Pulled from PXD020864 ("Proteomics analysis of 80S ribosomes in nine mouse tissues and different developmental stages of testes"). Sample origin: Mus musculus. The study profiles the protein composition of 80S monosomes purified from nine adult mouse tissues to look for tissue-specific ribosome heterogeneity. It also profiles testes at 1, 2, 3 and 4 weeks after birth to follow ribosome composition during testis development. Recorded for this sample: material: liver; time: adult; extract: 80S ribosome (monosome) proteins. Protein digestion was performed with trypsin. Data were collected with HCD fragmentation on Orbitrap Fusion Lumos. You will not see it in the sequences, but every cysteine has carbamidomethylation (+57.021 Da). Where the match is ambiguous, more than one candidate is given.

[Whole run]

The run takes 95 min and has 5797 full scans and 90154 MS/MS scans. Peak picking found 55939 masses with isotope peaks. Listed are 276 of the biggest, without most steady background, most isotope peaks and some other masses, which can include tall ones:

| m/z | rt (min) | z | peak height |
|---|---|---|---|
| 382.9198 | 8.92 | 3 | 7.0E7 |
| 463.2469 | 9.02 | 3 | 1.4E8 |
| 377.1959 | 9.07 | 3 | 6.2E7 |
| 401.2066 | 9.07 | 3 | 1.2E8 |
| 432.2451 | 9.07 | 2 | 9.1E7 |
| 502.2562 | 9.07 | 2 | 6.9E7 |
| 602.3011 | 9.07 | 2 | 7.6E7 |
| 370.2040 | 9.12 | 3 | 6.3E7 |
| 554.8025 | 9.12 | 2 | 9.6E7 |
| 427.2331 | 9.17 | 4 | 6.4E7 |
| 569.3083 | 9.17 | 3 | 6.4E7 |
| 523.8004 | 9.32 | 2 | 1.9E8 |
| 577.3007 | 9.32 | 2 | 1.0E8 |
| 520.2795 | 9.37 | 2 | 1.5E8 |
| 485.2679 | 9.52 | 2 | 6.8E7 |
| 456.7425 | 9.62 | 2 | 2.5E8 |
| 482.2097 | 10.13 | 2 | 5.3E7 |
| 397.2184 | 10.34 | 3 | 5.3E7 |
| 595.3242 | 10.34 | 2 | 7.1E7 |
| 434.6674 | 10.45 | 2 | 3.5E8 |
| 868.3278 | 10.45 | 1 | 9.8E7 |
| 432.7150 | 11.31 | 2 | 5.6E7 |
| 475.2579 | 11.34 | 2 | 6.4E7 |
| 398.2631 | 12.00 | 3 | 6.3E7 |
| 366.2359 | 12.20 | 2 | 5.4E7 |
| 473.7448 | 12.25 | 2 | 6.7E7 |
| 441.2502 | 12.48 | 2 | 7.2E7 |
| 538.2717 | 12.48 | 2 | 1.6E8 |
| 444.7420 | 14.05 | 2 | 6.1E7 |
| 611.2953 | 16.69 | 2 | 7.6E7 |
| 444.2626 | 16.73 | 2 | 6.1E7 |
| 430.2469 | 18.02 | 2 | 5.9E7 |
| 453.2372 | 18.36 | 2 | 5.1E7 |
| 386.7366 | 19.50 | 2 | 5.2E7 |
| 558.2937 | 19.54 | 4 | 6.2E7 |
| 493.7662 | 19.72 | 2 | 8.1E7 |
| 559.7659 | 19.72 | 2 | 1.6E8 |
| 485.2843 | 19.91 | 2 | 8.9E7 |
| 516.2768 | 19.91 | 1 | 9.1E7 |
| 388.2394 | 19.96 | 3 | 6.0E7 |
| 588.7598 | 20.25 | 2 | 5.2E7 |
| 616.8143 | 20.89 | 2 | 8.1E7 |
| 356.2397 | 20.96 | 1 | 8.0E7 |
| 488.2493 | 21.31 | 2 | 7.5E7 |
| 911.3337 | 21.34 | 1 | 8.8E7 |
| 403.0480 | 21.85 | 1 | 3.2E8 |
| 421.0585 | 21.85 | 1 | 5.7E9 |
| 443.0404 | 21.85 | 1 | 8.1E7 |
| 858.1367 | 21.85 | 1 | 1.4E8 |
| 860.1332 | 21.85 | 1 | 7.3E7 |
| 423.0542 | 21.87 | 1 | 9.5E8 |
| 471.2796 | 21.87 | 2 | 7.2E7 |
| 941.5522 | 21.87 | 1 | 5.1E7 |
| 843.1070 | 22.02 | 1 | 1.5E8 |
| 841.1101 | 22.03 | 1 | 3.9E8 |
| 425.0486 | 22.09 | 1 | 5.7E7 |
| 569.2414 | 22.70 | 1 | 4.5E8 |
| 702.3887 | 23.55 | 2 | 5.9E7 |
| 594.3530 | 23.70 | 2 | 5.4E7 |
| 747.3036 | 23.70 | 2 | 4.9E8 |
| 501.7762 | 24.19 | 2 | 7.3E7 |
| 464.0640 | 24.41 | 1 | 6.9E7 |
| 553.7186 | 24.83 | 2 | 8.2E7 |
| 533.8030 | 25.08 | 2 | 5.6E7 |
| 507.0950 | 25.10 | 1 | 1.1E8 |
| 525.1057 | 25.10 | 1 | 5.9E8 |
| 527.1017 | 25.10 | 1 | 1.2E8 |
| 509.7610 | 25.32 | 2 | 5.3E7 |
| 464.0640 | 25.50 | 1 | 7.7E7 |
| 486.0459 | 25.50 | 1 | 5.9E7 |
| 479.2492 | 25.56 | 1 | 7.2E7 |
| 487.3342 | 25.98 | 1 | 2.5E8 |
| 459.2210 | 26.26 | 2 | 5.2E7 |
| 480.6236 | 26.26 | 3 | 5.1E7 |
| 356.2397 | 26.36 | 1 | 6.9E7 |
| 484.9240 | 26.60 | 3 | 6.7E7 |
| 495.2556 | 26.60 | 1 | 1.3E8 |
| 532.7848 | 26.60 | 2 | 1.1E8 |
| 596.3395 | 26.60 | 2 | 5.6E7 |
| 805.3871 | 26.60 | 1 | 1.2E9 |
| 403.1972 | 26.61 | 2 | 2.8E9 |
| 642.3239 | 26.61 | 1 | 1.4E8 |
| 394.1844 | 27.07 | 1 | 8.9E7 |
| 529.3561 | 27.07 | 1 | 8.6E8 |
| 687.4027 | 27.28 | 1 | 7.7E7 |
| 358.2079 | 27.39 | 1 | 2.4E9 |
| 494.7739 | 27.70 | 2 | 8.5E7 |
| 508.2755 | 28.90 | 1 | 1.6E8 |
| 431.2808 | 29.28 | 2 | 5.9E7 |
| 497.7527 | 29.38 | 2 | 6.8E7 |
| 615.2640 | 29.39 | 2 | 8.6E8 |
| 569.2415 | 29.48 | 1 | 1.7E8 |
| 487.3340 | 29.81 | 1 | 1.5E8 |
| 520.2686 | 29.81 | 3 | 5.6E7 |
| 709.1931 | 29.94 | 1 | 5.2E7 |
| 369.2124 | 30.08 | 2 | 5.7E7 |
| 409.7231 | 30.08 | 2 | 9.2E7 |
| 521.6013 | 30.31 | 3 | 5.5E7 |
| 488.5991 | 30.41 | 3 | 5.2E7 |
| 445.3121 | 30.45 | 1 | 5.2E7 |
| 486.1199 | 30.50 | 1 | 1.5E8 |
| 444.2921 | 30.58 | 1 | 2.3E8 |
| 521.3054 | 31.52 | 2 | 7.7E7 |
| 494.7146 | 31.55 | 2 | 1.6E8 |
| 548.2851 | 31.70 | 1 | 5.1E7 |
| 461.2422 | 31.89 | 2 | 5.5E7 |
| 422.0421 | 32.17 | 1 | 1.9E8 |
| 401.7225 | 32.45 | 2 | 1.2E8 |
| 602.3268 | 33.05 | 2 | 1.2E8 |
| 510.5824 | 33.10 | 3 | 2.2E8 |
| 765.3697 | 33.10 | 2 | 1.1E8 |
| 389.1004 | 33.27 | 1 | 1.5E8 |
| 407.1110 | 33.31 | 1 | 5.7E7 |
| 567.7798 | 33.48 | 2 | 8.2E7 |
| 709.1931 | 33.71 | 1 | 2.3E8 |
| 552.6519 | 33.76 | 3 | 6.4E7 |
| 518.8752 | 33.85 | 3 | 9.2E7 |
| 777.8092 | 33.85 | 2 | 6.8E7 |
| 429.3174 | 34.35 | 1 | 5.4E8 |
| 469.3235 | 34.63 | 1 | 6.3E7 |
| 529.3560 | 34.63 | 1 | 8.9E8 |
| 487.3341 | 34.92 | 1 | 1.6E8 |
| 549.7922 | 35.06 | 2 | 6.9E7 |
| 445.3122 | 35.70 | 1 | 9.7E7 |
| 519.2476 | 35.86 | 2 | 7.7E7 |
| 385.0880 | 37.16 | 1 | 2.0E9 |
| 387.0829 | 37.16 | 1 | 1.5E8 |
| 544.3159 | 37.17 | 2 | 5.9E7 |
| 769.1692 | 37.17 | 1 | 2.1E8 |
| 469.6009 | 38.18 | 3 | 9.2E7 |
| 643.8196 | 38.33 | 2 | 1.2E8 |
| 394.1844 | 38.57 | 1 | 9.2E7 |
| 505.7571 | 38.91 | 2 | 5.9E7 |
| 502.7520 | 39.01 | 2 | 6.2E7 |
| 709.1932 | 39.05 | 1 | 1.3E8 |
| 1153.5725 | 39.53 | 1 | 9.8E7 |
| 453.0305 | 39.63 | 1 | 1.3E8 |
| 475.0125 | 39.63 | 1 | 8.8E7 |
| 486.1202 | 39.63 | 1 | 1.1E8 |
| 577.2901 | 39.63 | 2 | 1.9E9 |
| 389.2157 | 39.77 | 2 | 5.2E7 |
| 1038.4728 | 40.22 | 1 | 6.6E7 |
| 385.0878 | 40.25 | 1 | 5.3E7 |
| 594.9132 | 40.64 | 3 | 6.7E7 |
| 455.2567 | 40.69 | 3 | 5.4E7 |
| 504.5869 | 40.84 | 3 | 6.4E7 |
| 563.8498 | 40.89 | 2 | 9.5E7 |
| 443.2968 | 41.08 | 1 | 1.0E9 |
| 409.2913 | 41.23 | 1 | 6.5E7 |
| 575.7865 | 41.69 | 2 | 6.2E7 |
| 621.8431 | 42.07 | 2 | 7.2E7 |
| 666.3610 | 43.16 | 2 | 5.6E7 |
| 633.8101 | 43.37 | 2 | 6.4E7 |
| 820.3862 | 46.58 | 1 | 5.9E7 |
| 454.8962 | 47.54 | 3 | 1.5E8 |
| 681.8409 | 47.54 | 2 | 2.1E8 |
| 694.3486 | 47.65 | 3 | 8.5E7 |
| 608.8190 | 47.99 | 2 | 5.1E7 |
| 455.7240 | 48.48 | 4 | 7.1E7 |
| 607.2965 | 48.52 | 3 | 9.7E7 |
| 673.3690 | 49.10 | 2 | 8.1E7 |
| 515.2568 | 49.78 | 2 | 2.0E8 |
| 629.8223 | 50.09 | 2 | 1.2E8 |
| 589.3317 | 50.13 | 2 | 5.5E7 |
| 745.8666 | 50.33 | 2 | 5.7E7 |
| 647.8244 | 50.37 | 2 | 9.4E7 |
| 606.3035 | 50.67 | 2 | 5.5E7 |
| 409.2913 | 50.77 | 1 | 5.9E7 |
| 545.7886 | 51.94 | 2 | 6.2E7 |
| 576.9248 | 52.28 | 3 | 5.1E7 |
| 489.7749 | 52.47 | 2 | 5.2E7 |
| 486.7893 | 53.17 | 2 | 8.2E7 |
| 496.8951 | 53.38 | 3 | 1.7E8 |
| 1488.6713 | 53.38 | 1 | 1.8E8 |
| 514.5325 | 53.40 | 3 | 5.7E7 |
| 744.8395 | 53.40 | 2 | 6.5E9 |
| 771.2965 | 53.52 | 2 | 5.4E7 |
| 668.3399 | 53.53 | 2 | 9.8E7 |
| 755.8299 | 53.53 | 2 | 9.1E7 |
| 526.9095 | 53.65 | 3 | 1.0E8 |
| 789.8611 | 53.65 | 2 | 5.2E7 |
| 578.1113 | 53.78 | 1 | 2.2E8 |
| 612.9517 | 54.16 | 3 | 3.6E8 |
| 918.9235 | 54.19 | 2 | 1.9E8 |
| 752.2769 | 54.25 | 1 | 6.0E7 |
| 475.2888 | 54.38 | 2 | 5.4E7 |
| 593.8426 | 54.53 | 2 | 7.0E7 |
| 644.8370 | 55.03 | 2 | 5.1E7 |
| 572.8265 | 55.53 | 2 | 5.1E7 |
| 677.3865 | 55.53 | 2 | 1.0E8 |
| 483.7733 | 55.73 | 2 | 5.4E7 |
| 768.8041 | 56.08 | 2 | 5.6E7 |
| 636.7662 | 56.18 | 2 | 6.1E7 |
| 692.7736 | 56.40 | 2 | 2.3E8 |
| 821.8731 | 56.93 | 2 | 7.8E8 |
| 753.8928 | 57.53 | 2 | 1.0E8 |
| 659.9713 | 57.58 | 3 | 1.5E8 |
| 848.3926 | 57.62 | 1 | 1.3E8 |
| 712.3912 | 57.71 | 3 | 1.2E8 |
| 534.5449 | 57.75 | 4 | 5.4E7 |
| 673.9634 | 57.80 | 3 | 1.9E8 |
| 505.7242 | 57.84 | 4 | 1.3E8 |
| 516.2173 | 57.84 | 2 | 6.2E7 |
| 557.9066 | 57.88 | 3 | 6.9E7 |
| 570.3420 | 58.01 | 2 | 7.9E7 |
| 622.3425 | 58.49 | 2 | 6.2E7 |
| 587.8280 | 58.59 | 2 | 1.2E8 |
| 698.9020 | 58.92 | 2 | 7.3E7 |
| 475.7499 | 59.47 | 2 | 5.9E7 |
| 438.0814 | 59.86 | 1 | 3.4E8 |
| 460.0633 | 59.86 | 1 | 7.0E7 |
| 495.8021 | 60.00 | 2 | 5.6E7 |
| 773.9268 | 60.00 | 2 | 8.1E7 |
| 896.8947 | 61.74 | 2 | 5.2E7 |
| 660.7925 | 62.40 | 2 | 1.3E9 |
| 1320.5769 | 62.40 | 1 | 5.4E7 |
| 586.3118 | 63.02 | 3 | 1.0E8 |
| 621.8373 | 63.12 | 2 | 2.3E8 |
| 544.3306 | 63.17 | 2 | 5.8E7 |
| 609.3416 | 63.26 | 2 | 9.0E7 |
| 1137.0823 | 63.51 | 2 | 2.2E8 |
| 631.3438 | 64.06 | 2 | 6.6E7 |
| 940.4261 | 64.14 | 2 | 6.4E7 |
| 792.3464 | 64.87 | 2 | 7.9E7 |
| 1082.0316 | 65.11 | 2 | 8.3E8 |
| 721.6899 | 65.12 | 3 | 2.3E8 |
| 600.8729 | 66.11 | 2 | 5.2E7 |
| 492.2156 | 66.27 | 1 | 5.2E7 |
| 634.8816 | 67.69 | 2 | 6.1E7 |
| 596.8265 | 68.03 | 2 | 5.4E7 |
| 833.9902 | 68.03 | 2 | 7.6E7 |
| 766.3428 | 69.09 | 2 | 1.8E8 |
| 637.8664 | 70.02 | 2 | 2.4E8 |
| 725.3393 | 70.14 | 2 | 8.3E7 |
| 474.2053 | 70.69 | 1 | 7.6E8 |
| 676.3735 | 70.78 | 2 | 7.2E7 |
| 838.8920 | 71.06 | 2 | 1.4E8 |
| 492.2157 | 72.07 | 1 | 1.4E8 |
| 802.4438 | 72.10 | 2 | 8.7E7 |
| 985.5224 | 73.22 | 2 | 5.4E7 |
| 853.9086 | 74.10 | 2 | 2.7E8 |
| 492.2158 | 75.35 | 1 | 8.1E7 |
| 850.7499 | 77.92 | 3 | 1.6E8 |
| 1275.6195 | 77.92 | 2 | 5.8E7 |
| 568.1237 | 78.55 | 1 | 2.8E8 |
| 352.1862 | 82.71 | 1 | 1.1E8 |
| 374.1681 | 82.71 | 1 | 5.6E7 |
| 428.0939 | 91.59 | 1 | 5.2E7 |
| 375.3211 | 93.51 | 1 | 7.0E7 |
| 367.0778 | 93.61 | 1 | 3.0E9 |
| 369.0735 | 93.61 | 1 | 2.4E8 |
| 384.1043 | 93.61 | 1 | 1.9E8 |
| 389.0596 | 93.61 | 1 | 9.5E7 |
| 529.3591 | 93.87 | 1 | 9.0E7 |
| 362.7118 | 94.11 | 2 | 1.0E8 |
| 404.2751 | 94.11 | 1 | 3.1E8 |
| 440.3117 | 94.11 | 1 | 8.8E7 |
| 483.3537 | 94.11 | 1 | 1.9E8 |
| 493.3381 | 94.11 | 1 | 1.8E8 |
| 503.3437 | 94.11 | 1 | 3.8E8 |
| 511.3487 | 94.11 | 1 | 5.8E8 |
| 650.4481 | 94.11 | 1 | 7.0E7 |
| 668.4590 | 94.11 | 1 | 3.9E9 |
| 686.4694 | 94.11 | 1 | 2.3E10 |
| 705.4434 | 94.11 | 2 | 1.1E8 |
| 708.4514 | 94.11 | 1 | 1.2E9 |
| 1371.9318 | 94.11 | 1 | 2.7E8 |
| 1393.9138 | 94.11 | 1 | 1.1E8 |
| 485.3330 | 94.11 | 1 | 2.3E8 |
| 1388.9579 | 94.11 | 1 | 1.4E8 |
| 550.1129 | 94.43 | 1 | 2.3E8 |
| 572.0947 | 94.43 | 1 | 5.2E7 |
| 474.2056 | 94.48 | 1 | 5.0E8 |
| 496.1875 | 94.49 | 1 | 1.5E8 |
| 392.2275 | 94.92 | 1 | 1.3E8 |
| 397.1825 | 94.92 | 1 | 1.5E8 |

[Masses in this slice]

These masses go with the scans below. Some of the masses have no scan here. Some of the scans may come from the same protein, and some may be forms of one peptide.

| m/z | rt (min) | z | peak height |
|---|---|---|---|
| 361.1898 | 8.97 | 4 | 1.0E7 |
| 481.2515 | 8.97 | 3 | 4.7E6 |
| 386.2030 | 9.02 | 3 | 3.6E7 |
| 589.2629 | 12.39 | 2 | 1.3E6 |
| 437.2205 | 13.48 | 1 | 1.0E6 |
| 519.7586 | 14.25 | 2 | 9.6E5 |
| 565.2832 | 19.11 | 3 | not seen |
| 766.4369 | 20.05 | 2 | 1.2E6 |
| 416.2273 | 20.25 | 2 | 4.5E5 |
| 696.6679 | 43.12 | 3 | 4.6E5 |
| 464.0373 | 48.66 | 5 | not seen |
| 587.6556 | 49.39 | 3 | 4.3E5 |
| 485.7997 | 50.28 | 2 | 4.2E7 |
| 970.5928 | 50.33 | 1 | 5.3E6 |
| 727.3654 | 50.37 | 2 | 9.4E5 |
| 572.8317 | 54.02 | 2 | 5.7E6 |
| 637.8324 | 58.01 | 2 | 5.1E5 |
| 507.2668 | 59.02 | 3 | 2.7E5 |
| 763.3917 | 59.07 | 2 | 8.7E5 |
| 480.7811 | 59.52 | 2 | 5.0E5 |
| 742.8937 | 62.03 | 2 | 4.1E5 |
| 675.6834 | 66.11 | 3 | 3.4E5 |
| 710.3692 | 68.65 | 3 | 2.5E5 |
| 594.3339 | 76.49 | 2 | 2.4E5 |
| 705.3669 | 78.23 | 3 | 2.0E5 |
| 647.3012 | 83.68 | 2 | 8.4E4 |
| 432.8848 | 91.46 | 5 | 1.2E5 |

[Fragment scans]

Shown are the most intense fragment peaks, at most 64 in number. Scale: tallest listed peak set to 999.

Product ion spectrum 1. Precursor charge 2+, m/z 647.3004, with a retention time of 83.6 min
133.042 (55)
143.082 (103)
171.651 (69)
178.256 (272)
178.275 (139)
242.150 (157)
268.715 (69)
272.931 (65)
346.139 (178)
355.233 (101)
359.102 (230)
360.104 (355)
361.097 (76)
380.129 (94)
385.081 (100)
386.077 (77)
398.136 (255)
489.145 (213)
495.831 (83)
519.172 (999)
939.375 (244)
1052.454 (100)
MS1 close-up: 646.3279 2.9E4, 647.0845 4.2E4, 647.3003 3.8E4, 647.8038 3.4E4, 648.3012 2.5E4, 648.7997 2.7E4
Annotation: 133.04 = Imm-C(cam) | 143.08 = b(1) | 242.15 = b(2) | 355.23 = b(3) | 939.38 = y(7) | 1052.45 = y(8)
Potential peptides: {"[Carbamyl]-VVLAEDCWMK": "40%", "other": "60%"}

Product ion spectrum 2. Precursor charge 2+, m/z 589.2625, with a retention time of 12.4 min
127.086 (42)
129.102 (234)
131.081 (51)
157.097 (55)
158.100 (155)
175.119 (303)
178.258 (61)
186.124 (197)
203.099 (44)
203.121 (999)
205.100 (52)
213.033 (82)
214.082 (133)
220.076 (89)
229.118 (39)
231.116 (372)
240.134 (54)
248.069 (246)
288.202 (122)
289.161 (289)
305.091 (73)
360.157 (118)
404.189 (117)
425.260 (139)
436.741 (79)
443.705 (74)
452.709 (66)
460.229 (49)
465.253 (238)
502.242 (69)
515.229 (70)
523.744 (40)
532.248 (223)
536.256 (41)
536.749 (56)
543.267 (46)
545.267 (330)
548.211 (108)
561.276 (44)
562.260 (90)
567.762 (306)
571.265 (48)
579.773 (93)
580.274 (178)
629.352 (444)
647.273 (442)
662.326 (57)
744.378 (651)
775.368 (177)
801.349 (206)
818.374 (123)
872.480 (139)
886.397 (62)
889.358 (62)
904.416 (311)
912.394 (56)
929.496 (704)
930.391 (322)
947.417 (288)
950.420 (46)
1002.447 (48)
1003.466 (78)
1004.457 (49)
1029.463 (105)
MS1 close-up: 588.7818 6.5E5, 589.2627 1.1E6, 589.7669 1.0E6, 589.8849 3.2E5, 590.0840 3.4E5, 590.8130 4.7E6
Annotation: 175.12 = y(1) | 203.12 = a(2) | 231.12 = b(2) | 289.16 = y(3) | 360.16 = b(3) | 404.19 = y(4) | 523.74 = y(9)++ | 532.25 = y(5) | 647.27 = y(6) | 801.35 = y(7)-NH3 | 818.37 = y(7) | 930.39 = y(8)-NH3 | 947.42 = y(8) | 1029.46 = y(9)-NH3
Potential peptides: {"MVEK[Carbamyl]DQDGGR": "80%", "[Carbamyl]-MVEKDQDGGR": "10%"}

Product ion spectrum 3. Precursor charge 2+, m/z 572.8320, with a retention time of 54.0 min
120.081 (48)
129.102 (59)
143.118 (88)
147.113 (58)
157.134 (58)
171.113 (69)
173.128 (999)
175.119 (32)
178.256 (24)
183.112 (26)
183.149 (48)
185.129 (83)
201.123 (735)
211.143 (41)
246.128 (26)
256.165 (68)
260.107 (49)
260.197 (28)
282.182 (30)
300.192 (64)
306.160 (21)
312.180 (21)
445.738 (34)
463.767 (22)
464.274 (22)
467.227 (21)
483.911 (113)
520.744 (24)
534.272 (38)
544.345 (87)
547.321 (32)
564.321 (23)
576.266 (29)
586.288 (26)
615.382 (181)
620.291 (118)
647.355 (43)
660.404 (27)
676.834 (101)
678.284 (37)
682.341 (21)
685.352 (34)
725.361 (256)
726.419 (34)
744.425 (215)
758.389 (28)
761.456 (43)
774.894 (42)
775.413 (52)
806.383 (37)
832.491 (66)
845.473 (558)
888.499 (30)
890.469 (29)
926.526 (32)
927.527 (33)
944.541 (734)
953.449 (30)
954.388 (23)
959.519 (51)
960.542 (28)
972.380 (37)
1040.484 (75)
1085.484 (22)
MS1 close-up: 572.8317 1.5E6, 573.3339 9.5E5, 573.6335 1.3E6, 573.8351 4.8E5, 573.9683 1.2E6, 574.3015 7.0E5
Annotation: 129.10 = y(1)-H2O | 147.11 = y(1) | 173.13 = a(2) | 183.11 = b(2)-H2O | 201.12 = b(2) | 260.20 = y(2) | 282.18 = b(3)-H2O | 300.19 = b(3) | 463.77 = y(9)-H2O++ | 544.35 = y(5) | 564.32 = parent-NH3++ | 615.38 = y(6) | 726.42 = y(7)-H2O | 744.43 = y(7) | 845.47 = y(8) | 926.53 = y(9)-H2O | 927.53 = y(9)-H2O M+1 | 944.54 = y(9)
Potential peptides: {"TVVTEAGNLLK": "99%"}
Looks chimeric with: GIVPLAQSFKENEMR, 3+, precursor 573.63. Ions: 171.11 = b(2) | 175.12 = y(1) | 306.16 = y(2) | 678.28 = y(5) | 806.38 = y(6) | 953.45 = y(7) | 1040.48 = y(8)

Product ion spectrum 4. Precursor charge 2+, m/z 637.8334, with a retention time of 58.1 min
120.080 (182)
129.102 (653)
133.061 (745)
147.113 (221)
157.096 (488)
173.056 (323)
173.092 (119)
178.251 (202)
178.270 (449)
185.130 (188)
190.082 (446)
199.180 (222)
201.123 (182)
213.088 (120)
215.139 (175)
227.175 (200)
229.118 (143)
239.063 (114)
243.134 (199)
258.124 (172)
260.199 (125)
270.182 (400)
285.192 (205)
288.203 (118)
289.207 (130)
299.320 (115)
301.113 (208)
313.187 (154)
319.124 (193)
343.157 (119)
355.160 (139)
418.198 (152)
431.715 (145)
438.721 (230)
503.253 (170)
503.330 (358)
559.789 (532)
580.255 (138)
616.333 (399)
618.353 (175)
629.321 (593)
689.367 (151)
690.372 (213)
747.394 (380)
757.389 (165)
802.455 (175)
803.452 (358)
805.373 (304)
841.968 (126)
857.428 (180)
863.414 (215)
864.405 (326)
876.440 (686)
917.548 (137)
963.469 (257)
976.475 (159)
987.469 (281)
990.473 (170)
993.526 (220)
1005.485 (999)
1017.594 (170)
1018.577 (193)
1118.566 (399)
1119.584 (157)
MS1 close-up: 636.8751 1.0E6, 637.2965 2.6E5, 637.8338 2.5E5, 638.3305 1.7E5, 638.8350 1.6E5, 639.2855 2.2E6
Annotation: 129.10 = a(2) | 157.10 = b(2) | 270.18 = b(3) | 288.20 = y(2) | 301.11 = NGE internal | 503.25 = y(8)++ | 559.79 = y(9)++ | 629.32 = parent-NH3++ | 689.37 = y(6) | 757.39 = b(7) | 987.47 = b(9) | 1005.49 = y(8) | 1118.57 = y(9)
Potential peptides: {"GVIRCNGETLR": "90%"}

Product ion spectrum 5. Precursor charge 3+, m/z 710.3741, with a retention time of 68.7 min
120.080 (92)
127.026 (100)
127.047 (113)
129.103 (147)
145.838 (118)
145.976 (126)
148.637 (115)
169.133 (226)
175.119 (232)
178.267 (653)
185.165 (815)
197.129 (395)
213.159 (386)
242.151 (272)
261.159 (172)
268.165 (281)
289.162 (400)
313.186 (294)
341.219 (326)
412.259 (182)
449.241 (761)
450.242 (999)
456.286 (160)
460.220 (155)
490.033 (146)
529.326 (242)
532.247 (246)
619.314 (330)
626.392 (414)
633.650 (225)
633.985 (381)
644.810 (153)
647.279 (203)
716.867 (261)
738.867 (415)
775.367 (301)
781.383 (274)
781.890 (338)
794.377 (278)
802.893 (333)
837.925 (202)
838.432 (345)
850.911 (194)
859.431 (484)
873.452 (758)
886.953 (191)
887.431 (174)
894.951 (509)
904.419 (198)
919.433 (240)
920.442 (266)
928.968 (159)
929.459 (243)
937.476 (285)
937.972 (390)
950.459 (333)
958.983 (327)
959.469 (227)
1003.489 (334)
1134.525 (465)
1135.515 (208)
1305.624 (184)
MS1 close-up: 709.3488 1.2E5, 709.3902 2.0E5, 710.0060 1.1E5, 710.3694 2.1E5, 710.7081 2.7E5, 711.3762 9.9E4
Annotation: 175.12 = y(1) | 185.17 = a(2) | 213.16 = b(2) | 289.16 = y(3) | 313.19 = LQA internal | 341.22 = b(3) | 412.26 = b(4) | 532.25 = y(5) | 644.81 = y(11)-NH3++ | 647.28 = y(6) | 775.37 = y(7) | 794.38 = y(14)-NH3++ | 802.89 = y(14)++ | 850.91 = y(15)-NH3++ | 859.43 = y(15)++ | 894.95 = y(16)++ | 904.42 = y(8) | 950.46 = y(17)-NH3++ | 958.98 = y(17)++ | 1003.49 = y(9) | 1134.53 = y(10) | 1305.62 = y(11)
Potential peptides: {"VLQALEGLK[Carbamyl]MVEKDQDGGR": "80%", "other": "20%"}

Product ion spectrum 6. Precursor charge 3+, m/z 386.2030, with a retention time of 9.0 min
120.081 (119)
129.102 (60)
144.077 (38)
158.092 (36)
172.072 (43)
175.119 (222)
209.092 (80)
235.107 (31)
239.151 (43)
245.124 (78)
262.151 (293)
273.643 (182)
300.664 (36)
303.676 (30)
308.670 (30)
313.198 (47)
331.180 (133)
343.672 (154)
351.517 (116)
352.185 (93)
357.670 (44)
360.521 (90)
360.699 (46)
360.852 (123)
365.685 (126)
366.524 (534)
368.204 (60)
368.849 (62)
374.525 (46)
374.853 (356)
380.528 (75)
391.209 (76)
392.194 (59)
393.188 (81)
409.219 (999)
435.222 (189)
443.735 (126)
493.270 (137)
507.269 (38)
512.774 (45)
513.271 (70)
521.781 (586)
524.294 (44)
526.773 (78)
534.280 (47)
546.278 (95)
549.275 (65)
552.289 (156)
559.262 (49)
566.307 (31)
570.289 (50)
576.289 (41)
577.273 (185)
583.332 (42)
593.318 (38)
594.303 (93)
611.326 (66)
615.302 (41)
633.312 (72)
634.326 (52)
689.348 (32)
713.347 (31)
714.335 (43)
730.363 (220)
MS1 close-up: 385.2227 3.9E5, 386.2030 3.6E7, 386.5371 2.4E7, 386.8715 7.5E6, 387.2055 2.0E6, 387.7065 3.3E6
Annotation: 120.08 = Imm-F | 144.08 = a(2) | 158.09 = y(1)-NH3 | 172.07 = b(2) | 175.12 = y(1) | 235.11 = FS internal | 245.12 = y(2)-NH3 | 262.15 = y(2) | 273.64 = y(4)++ | 313.20 = GVR internal | 365.69 = y(6)++ | 380.53 = parent-NH3+++ | 391.21 = y(3)-H2O | 392.19 = y(3)-NH3 | 409.22 = y(3) | 435.22 = y(7)-NH3++ | 443.74 = y(7)++ | 493.27 = y(8)++ | 507.27 = b(5)-NH3 | 512.77 = y(9)-H2O++ | 513.27 = y(9)-NH3++ | 521.78 = y(9)++ | 524.29 = b(5) | 546.28 = y(4) | 583.33 = a(6) | 593.32 = b(6)-H2O | 594.30 = b(6)-NH3 | 611.33 = b(6) | 615.30 = y(5)-H2O | 633.31 = y(5) | 730.36 = y(6)
Potential peptides: {"NGVRPSHFSR": "99%"}

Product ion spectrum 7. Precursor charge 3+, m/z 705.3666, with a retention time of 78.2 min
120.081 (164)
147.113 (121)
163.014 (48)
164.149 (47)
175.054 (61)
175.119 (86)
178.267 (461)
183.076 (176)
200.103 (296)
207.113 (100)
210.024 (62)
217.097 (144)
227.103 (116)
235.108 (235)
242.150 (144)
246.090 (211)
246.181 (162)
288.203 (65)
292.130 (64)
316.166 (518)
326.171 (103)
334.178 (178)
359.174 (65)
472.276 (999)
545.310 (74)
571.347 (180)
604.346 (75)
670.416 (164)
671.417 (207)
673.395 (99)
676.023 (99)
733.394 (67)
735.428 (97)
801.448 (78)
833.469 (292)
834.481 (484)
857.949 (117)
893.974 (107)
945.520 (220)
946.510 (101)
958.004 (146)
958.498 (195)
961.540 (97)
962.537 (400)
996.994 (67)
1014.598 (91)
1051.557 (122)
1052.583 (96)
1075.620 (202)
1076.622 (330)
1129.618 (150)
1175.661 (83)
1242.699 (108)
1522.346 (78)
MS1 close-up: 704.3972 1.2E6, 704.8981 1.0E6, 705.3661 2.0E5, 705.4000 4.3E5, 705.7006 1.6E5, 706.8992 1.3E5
Annotation: 175.12 = y(1) | 183.08 = b(2)-NH3 | 200.10 = b(2) | 288.20 = y(2) | 545.31 = y(4) | 673.40 = y(5) | 735.43 = y(12)++ | 857.95 = y(14)++ | 958.00 = y(16)++ | 958.50 = y(16)++ M+1 | 1014.60 = y(8) | 1129.62 = y(9) | 1242.70 = y(10)
Potential peptides: {"AQEANMNLLDEVLKQEIR": "99%"}
Looks chimeric with: FSVLQYVVPEVK, 2+, precursor 704.40. Ions: 147.11 = y(1) | 235.11 = b(2) | 246.18 = y(2) | 334.18 = b(3) | 472.28 = y(4) | 571.35 = y(5) | 670.42 = y(6) | 961.54 = y(8)

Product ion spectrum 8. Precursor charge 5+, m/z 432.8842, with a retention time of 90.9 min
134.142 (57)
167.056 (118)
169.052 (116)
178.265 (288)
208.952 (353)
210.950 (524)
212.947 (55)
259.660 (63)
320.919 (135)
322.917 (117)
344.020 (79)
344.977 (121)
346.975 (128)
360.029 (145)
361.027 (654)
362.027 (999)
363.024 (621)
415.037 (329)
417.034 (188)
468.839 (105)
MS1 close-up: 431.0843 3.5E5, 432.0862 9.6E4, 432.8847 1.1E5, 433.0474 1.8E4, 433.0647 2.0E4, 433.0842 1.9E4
Annotation: -
Potential peptides: not identified

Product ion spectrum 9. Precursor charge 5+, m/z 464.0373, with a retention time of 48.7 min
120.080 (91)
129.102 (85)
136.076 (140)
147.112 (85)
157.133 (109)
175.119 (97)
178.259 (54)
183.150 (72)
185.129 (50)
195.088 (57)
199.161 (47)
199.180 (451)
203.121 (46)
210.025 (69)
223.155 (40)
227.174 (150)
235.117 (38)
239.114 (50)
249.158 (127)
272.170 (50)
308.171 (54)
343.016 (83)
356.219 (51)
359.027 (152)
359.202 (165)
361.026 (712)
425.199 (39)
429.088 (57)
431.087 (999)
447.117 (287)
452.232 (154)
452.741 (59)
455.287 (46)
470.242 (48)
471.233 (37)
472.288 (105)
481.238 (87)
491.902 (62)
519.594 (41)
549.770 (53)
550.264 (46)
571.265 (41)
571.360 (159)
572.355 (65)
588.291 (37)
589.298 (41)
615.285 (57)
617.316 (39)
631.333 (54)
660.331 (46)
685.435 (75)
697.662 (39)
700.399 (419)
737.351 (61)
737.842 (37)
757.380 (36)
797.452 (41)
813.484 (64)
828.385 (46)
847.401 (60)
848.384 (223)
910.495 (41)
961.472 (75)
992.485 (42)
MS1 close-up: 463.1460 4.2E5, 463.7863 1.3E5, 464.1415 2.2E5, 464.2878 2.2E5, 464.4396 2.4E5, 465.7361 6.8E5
Annotation: 120.08 = Imm-F | 136.08 = Imm-Y | 175.12 = y(1) | 199.18 = a(2) | 227.17 = b(2) | 308.17 = LGH internal | 452.23 = y(3) | 481.24 = y(8)++ | 491.90 = y(12)+++ | 549.77 = y(9)++ | 571.27 = y(14)+++ | 615.29 = y(10)++ | 660.33 = y(5) | 737.35 = y(12)++ | 847.40 = y(14)-H2O++ | 848.38 = y(7) | 961.47 = y(8)
Potential peptides: {"LLALGHHTPFMHLGMAHNYR": "99%"}

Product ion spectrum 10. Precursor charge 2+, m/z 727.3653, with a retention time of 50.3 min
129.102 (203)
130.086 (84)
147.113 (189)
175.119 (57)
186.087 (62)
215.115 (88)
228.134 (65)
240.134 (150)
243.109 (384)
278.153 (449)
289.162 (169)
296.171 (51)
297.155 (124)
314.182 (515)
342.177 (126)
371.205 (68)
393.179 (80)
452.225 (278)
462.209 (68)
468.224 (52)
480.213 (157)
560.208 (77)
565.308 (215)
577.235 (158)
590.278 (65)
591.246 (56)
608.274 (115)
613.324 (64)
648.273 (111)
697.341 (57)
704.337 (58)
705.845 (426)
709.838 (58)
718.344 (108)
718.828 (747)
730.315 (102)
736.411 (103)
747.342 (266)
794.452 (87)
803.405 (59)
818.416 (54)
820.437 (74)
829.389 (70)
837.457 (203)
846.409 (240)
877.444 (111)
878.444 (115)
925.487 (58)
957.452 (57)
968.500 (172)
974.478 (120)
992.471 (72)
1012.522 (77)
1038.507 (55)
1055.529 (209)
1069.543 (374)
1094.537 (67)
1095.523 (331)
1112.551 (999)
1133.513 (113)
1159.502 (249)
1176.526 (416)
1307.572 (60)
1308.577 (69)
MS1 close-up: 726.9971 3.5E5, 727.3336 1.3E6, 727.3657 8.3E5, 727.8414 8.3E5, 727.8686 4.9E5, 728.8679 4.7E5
Annotation: 175.12 = y(1) | 186.09 = b(3) | 215.12 = y(2)-NH3 | 228.13 = AGV internal | 243.11 = b(4) | 289.16 = y(3) | 314.18 = a(5) | 342.18 = b(5) | 452.23 = y(4) | 468.22 = b(7)-H2O | 565.31 = y(5) | 736.41 = y(6) | 820.44 = y(7)-NH3 | 837.46 = y(7) | 968.50 = y(8) | 1038.51 = y(9)-NH3 | 1055.53 = y(9) | 1094.54 = y(10)-H2O | 1095.52 = y(10)-NH3 | 1112.55 = y(10)
Potential peptides: {"GGAGVGSMTK[Carbamyl]IYGGR": "90%"}

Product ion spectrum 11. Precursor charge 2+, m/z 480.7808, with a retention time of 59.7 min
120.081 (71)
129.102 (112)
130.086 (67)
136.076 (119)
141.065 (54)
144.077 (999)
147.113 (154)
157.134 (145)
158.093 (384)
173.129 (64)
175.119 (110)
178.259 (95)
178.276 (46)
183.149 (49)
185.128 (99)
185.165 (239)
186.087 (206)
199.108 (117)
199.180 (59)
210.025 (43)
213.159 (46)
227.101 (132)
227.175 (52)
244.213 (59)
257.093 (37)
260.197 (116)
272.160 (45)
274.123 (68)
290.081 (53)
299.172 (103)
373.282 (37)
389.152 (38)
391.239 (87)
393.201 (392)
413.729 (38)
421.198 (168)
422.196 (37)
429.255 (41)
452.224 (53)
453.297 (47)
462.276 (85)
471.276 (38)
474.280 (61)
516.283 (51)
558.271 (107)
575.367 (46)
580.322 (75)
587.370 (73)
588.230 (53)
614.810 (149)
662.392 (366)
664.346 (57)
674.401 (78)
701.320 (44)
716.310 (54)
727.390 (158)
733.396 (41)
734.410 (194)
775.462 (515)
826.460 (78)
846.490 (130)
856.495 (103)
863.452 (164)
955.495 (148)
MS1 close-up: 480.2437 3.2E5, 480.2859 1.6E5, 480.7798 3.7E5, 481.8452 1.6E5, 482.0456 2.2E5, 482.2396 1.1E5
Annotation: 129.10 = y(1)-H2O | 130.09 = y(1)-NH3 | 147.11 = y(1) | 158.09 = a(2) | 186.09 = b(2) | 260.20 = y(2) | 272.16 = ALS internal | 299.17 = b(3) | 391.24 = y(3) | 429.26 = LAML internal | 462.28 = y(4) | 662.39 = y(6)
Potential peptides: {"NALSLAMLK": "99%"}

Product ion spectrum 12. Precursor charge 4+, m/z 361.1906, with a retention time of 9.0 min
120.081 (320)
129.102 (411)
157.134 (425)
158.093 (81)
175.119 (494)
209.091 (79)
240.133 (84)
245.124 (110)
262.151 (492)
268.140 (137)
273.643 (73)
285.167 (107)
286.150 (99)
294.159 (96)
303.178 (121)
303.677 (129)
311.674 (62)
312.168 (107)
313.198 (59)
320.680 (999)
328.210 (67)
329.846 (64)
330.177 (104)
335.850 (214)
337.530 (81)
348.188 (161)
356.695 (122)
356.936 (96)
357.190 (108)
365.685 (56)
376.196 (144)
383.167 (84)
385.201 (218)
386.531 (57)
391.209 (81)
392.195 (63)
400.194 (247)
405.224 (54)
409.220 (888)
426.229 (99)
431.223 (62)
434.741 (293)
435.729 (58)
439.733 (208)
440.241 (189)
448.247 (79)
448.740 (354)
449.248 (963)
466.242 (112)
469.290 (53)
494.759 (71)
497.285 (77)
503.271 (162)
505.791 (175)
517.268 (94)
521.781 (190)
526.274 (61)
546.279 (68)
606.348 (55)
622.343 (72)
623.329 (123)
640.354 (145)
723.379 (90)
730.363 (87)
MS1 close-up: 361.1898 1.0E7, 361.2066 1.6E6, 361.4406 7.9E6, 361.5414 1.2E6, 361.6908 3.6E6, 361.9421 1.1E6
Against scan 6, this peptide measures about 285.15 Da heavier. The peaks in common include that scan's y(1), y(2), y(3), y(4), y(4)++, y(6), y(6)++ and y(9)++.
Annotation: 120.08 = Imm-F | 158.09 = y(1)-NH3 | 175.12 = y(1) | 245.12 = y(2)-NH3 | 262.15 = y(2) | 268.14 = b(2)-NH3 | 273.64 = y(4)++ | 285.17 = b(2) | 313.20 = GVR internal | 348.19 = y(9)+++ | 356.70 = b(6)++ | 356.94 = parent-NH3++++ | 357.19 = parent-NH3++++ M+1 | 365.69 = y(6)++ | 383.17 = b(3)-NH3 | 386.53 = y(10)+++ | 391.21 = y(3)-H2O | 392.20 = y(3)-NH3 | 400.19 = b(3) | 405.22 = b(7)++ | 409.22 = y(3) | 439.73 = b(8)-H2O++ | 448.74 = b(8)++ | 517.27 = b(9)++ | 521.78 = y(9)++ | 546.28 = y(4) | 730.36 = y(6)
Potential peptides: {"QRN[Deamidated]GVRPSHFSR": "95%", "Q[Deamidated]RNGVRPSHFSR": "5%"}

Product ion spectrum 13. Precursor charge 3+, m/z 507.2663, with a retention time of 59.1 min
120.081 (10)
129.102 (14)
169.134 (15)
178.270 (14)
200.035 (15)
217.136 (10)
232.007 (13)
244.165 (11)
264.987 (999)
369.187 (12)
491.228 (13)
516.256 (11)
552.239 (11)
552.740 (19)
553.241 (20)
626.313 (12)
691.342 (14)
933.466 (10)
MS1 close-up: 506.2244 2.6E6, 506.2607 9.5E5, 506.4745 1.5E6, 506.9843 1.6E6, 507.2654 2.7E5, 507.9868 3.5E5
Annotation: 129.10 = y(1)-H2O | 217.14 = a(2) | 244.17 = y(2) | 491.23 = y(4) | 691.34 = y(6) | 933.47 = y(8)
Potential peptides: {"LMDKVLESLSCPK": "90%"}

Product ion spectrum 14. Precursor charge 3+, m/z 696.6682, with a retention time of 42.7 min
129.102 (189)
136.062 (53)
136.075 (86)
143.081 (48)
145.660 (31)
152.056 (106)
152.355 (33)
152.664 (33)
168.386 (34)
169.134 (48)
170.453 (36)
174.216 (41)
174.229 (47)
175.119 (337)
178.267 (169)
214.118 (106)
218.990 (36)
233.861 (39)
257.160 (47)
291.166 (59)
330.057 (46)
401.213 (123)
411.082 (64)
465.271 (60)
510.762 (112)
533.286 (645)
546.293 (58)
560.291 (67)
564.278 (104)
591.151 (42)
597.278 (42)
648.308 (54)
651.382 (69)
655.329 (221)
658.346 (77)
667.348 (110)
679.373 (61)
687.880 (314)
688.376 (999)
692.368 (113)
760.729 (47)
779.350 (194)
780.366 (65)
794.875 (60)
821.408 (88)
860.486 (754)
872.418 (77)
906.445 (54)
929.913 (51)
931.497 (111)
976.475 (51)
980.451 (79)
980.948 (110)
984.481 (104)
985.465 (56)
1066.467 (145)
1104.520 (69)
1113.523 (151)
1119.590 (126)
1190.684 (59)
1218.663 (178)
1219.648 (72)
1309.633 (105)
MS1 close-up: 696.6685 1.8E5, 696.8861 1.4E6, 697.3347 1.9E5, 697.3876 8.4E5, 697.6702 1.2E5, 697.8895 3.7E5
Annotation: 136.08 = Imm-Y | 175.12 = y(1) | 401.21 = y(3) | 564.28 = y(4) | 655.33 = y(10)++ | 692.37 = y(5) | 779.35 = b(7) | 821.41 = y(6) | 872.42 = y(14)++ | 929.91 = y(15)++ | 980.45 = y(16)++ | 980.95 = y(16)++ M+1 | 984.48 = y(7) | 1104.52 = b(10) | 1113.52 = y(8) | 1309.63 = y(10)
Potential peptides: {"KTDGVYDPVEYEKYPER": "99%"}

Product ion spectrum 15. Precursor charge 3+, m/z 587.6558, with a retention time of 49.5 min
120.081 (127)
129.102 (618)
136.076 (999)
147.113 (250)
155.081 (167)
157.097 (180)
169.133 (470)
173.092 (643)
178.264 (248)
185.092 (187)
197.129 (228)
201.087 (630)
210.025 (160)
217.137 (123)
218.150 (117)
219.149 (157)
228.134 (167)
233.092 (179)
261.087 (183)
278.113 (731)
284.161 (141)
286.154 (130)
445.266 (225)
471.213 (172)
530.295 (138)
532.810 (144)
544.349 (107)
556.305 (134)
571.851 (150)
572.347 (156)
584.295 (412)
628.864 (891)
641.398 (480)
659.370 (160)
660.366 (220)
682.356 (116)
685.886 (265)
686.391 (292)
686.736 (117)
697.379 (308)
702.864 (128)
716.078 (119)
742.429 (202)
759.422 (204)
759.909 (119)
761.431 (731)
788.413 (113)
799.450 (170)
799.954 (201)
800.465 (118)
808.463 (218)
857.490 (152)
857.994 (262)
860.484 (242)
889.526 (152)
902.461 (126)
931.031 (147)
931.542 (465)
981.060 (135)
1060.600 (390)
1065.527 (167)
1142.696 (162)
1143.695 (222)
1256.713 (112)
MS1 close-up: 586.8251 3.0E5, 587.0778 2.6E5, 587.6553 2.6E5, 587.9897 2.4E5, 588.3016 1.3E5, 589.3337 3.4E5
Annotation: 129.10 = y(1)-H2O | 136.08 = Imm-Y | 147.11 = y(1) | 218.15 = y(2) | 261.09 = b(2)-NH3 | 278.11 = b(2) | 284.16 = PVS internal | 628.86 = y(12)++ | 660.37 = y(6) | 685.89 = y(13)++ | 686.39 = y(13)++ M+1 | 742.43 = y(14)++ | 799.45 = y(15)++ | 799.95 = y(15)++ M+1 | 860.48 = y(8) | 1060.60 = y(10) | 1256.71 = y(12)
Potential peptides: {"YNINPVSLTVGKQEAK": "99%"}
Looks chimeric with: RGPCIIYNEDNGIIK, 3+, precursor 587.97. Ions: 471.21 = b(4) | 544.35 = y(5) | 584.30 = b(5) | 659.37 = y(6) | 697.38 = b(6) | 788.41 = y(7) | 902.46 = y(8) | 1065.53 = y(9)

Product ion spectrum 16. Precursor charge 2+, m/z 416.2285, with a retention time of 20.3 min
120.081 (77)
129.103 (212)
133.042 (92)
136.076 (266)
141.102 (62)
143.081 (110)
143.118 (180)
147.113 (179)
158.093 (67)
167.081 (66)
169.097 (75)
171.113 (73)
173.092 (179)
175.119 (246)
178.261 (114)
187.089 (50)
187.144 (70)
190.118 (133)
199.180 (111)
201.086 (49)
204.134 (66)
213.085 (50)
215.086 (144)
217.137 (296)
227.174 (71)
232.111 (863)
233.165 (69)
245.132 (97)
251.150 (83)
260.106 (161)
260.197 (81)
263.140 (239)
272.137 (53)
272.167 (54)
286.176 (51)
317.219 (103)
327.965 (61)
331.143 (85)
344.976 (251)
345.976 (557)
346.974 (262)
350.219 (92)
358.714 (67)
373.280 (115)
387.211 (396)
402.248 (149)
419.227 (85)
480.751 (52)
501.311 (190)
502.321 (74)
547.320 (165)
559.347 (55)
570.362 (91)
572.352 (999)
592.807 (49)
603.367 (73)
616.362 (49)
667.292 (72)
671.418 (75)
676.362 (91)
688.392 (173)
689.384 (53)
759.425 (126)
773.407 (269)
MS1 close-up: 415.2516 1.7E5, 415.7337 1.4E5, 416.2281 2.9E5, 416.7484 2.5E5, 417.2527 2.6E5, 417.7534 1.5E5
Annotation: 133.04 = a(1) | 158.09 = y(1)-NH3 | 175.12 = y(1) | 232.11 = a(2) | 260.11 = b(2) | 272.14 = y(2)-NH3 | 331.14 = b(3) | 402.25 = y(3) | 501.31 = y(4) | 572.35 = y(5) | 671.42 = y(6)
Potential peptides: {"CVAVLNR": "99%"}
Looks chimeric with: AAEEIGIK, 2+, precursor 415.73. Ions: 143.08 = b(2) | 147.11 = y(1) | 260.20 = y(2) | 317.22 = y(3) | 559.35 = y(5) | 688.39 = y(6) | 759.43 = y(7)

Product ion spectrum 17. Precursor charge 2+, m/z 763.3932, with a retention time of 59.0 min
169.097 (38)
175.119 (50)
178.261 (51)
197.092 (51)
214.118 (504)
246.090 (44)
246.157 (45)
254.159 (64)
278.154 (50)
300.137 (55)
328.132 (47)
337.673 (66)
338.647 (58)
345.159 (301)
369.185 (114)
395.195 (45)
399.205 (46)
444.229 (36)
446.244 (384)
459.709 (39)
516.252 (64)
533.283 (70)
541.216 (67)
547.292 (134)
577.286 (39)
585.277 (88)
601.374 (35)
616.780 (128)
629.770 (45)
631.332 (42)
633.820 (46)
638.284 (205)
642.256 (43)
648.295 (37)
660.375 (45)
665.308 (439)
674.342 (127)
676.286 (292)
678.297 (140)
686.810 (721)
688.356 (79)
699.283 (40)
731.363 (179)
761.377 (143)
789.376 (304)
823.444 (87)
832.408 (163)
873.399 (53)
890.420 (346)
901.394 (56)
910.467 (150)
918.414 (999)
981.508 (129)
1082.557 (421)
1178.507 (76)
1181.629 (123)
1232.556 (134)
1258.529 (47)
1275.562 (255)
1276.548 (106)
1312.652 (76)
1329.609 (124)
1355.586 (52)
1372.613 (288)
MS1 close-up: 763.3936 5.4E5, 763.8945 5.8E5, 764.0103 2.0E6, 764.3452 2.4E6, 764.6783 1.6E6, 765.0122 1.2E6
Annotation: 197.09 = b(2)-NH3 | 214.12 = b(2) | 278.15 = y(2) | 300.14 = PAM internal | 328.13 = b(3)-NH3 | 345.16 = b(3) | 444.23 = b(4) | 446.24 = y(4) | 547.29 = y(5) | 660.38 = y(6) | 823.44 = y(7) | 910.47 = y(8) | 981.51 = y(9) | 1082.56 = y(10) | 1181.63 = y(11) | 1312.65 = y(12)
Potential peptides: {"VNMVTASYITPAMK": "99%"}

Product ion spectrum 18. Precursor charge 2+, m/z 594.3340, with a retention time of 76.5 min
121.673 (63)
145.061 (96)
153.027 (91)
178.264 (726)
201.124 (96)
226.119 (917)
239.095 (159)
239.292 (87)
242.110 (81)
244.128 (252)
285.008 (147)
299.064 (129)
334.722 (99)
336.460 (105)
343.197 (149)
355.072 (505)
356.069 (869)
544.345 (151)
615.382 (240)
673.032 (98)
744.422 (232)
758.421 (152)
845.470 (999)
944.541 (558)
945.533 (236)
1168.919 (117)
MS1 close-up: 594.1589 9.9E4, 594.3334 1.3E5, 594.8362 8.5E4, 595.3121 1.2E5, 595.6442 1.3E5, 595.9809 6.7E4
Against scan 3, this peptide measures about 43.00 Da heavier. Recurring here: scan 3's y(5), y(6), y(7), y(8) and y(9). Moved by the same mass: scan 3's b(2) to 244.13, b(3) to 343.20.
Annotation: 145.06 = b(1) | 201.12 = VT internal | 226.12 = b(2)-H2O | 244.13 = b(2) | 343.20 = b(3) | 544.35 = y(5) | 615.38 = y(6) | 744.42 = y(7) | 845.47 = y(8) | 944.54 = y(9)
Potential peptides: {"[Carbamyl]-TVVTEAGNLLK": "85%", "other": "15%"}

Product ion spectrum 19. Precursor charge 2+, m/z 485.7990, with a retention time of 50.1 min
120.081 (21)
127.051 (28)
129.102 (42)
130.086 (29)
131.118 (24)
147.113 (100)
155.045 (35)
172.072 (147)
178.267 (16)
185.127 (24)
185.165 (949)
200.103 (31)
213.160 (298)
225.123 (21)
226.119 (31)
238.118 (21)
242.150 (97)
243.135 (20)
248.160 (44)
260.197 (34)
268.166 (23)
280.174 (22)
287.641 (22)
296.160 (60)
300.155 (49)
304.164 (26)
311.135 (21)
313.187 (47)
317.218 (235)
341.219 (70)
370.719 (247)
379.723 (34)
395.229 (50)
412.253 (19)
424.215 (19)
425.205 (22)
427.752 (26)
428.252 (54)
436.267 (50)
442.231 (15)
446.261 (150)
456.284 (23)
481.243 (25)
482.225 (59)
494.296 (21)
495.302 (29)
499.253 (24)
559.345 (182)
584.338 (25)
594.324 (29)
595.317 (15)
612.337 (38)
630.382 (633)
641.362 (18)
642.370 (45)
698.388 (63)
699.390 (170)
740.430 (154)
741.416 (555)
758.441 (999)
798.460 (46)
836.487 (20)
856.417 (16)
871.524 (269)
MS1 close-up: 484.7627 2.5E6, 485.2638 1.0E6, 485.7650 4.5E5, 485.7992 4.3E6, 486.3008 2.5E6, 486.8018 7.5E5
Annotation: 129.10 = y(1)-H2O | 130.09 = y(1)-NH3 | 147.11 = y(1) | 185.13 = AL internal | 185.17 = a(2) | 200.10 = QA internal | 213.16 = b(2) | 225.12 = LE-H2O internal | 242.15 = LQ internal | 243.14 = LE internal | 260.20 = y(2) | 280.17 = y(5)++ | 300.16 = LEG internal | 313.19 = LQA internal | 317.22 = y(3) | 341.22 = b(3) | 370.72 = y(7)-H2O++ | 379.72 = y(7)++ | 395.23 = b(4)-NH3 | 412.25 = b(4) | 427.75 = y(8)-NH3++ | 428.25 = y(4)-H2O | 436.27 = y(8)++ | 442.23 = QALE internal | 446.26 = y(4) | 559.35 = y(5) | 630.38 = y(6) | 740.43 = y(7)-H2O | 741.42 = y(7)-NH3 | 758.44 = y(7) | 871.52 = y(8)
Potential peptides: {"VLQALEGLK": "99%"}

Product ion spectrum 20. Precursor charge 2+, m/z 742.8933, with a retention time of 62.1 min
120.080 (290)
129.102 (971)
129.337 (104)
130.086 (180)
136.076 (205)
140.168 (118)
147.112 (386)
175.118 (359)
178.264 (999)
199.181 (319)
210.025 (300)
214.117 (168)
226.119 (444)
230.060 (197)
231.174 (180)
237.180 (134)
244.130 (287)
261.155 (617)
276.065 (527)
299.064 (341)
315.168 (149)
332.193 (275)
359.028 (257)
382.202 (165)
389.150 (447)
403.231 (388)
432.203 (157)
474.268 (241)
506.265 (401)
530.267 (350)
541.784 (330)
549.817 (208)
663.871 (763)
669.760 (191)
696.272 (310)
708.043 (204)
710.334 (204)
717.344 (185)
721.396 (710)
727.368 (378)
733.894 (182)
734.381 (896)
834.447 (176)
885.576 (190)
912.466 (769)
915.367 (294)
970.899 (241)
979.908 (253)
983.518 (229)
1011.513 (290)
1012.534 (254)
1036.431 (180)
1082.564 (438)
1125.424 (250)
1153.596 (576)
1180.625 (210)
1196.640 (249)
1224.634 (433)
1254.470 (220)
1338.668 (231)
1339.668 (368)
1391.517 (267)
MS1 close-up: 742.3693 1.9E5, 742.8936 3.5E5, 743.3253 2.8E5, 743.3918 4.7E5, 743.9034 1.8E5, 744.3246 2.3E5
Annotation: 129.10 = y(1)-H2O | 130.09 = y(1)-NH3 | 147.11 = y(1) | 214.12 = AAA internal | 244.13 = a(2) | 261.16 = y(2) | 315.17 = y(3)-NH3 | 332.19 = y(3) | 403.23 = y(4) | 474.27 = y(5) | 506.27 = b(9)++ | 541.78 = b(10)++ | 549.82 = y(11)++ | 663.87 = y(13)++ | 710.33 = b(6)-NH3 | 727.37 = b(6) | 733.89 = parent-H2O++ | 734.38 = parent-NH3++ | 912.47 = b(8) | 1011.51 = b(9) | 1082.56 = b(10) | 1153.60 = b(11) | 1196.64 = y(12)-NH3 | 1224.63 = b(12) | 1338.67 = b(13) | 1339.67 = b(13) M+1
Potential peptides: {"[Carbamyl]-DLDRIAGQVAAANK": "65%", "other": "35%"}

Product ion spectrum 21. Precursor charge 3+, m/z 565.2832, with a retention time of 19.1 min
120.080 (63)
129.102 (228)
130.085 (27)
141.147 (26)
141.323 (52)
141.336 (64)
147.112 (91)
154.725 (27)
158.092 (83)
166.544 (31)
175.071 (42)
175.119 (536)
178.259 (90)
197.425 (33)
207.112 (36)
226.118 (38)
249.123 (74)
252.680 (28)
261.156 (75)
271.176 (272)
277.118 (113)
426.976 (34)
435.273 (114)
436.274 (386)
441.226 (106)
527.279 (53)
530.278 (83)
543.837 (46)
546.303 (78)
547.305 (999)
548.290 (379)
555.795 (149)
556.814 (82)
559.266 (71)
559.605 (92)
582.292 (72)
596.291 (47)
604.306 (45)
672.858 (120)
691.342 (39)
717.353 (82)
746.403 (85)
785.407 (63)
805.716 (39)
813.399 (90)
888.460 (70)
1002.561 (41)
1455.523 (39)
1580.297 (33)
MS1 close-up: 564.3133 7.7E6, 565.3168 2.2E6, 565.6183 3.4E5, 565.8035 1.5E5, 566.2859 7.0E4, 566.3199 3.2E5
Annotation: 120.08 = Imm-F | 129.10 = y(1)-H2O | 130.09 = y(1)-NH3 | 147.11 = y(1) | 175.07 = a(2) | 261.16 = y(2) | 441.23 = y(8)++ | 559.61 = parent-NH3+++ | 596.29 = b(11)++ | 672.86 = y(12)++ | 717.35 = b(13)++ | 746.40 = y(13)++ | 785.41 = a(7) | 813.40 = b(7)
Potential peptides: {"DSFGIRHPSGHLENK": "90%"}

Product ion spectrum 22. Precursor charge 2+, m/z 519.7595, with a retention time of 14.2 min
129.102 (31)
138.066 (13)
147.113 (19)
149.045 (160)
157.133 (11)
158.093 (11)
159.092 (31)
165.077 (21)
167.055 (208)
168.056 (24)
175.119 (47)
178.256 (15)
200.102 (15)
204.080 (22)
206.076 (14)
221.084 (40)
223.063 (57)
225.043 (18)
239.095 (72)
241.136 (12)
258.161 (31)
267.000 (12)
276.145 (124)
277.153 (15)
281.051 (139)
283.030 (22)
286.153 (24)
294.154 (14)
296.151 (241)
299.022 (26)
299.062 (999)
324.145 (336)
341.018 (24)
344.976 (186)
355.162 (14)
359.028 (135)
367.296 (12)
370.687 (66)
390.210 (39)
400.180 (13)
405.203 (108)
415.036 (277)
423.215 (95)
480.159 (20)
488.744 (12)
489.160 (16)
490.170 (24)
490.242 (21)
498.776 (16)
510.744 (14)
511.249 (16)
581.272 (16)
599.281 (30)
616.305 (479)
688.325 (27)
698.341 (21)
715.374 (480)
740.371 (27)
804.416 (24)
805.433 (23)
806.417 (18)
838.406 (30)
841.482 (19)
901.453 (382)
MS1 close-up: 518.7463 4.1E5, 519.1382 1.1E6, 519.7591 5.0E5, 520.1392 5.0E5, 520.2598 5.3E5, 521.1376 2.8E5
Annotation: 158.09 = y(1)-NH3 | 159.09 = Imm-W | 175.12 = y(1) | 258.16 = WV-CO internal | 286.15 = WV internal | 296.15 = a(2) | 324.15 = b(2) | 355.16 = PEQ internal | 390.21 = y(3) | 405.20 = b(3)-H2O | 423.22 = b(3) | 511.25 = parent-NH3++ | 599.28 = y(5)-NH3 | 616.31 = y(5) | 698.34 = y(6)-NH3 | 715.37 = y(6) | 901.45 = y(7)
Potential peptides: {"HWVPEQSR": "99%"}

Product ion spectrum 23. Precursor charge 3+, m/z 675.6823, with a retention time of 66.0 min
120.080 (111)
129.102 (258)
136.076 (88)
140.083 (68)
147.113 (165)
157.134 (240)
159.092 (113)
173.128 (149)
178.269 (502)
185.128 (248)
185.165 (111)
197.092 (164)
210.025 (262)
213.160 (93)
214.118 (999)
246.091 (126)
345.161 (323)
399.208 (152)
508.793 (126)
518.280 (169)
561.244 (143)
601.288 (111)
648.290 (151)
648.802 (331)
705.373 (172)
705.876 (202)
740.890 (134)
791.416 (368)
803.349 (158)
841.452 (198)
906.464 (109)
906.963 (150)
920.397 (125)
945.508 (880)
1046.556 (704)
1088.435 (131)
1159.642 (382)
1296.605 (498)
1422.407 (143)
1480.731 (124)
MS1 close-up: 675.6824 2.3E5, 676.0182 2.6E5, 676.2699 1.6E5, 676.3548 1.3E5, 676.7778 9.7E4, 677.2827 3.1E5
Relative to scan 17, this peptide measures about 499.25 Da heavier. Shared peaks include scan 17's b(2) and b(3). Shifted by that mass: scan 17's y(4) to 945.51 (y(8) here), y(5) to 1046.56 (y(9) here), y(6) to 1159.64 (y(10) here).
Annotation: 129.10 = y(1)-H2O | 136.08 = Imm-Y | 147.11 = y(1) | 197.09 = b(2)-NH3 | 214.12 = b(2) | 246.09 = NM internal | 345.16 = b(3) | 518.28 = y(4) | 705.37 = y(12)++ | 705.88 = y(12)++ M+1 | 740.89 = y(13)++ | 791.42 = y(14)++ | 906.46 = y(16)++ | 906.96 = y(16)++ M+1 | 945.51 = y(8) | 1046.56 = y(9) | 1159.64 = y(10)
Potential peptides: {"VNMVTASYITPAMKELEK": "99%"}

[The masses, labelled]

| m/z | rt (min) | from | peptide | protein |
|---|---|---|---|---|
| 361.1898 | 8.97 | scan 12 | QRN[Deamidated]GVRPSHFSR (site uncertain) | Rps19 |
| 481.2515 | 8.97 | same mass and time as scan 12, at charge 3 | QRN[Deamidated]GVRPSHFSR (site uncertain) | Rps19 |
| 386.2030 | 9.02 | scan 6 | NGVRPSHFSR | Rps19 |
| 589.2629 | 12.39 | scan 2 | MVEK[Carbamyl]DQDGGR (site uncertain) | Rps19 |
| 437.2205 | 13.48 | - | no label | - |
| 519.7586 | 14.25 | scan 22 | HWVPEQSR | H6pd |
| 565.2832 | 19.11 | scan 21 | DSFGIRHPSGHLENK | Aass |
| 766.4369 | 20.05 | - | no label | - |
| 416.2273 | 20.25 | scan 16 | CVAVLNR | Dnajc13 |
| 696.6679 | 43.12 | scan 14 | KTDGVYDPVEYEKYPER | Aass |
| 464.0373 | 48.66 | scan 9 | LLALGHHTPFMHLGMAHNYR | Aass |
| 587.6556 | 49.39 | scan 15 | YNINPVSLTVGKQEAK | Aass |
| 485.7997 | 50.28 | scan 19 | VLQALEGLK | Rps19 |
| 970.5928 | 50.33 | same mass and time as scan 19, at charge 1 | VLQALEGLK | Rps19 |
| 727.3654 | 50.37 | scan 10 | GGAGVGSMTK[Carbamyl]IYGGR | Rps19 |
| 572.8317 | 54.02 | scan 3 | TVVTEAGNLLK | Psap |
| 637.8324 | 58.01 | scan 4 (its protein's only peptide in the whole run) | GVIRCNGETLR | Sp110 (rests on one peptide) |
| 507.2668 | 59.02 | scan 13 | LMDKVLESLSCPK | H6pd |
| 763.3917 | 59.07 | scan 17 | VNMVTASYITPAMK | Aass |
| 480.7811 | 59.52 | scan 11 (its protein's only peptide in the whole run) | NALSLAMLK | Echdc3 (rests on one peptide) |
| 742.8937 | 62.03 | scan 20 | [Carbamyl]-DLDRIAGQVAAANK (uncertain) | Rps19, if the peptide is right |
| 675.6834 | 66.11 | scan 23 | VNMVTASYITPAMKELEK | Aass |
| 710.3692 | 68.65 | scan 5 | VLQALEGLK[Carbamyl]MVEKDQDGGR (uncertain) | Rps19, if the peptide is right |
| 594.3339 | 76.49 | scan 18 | [Carbamyl]-TVVTEAGNLLK | Psap |
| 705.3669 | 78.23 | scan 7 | AQEANMNLLDEVLKQEIR | Aass |
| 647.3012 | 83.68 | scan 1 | [Carbamyl]-VVLAEDCWMK (only a guess) | Agmat, if the peptide is right |
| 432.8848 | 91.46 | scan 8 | no label | - |

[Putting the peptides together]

- Scans 2, 6, 10, 12 and 19: 5 peptides of Small ribosomal subunit protein eS19 (Rps19, Q9CZX8). These scans cover residues 68-94 and 103-121 of its 145 residues. Scans 5 and 20 may belong here too.
- Scans 7, 9, 14, 15, 17, 21 and 23: 7 peptides of Alpha-aminoadipic semialdehyde synthase, mitochondrial (Aass, Q99K67). These scans cover residues 115-132, 170-189, 274-290, 524-539, 571-588 and 840-854 of its 926 residues.
- Scans 13 and 22: 2 peptides of GDH/6PGL endoplasmic bifunctional protein (H6pd, Q8CFX1). These scans cover residues 73-85 and 382-389 of its 789 residues.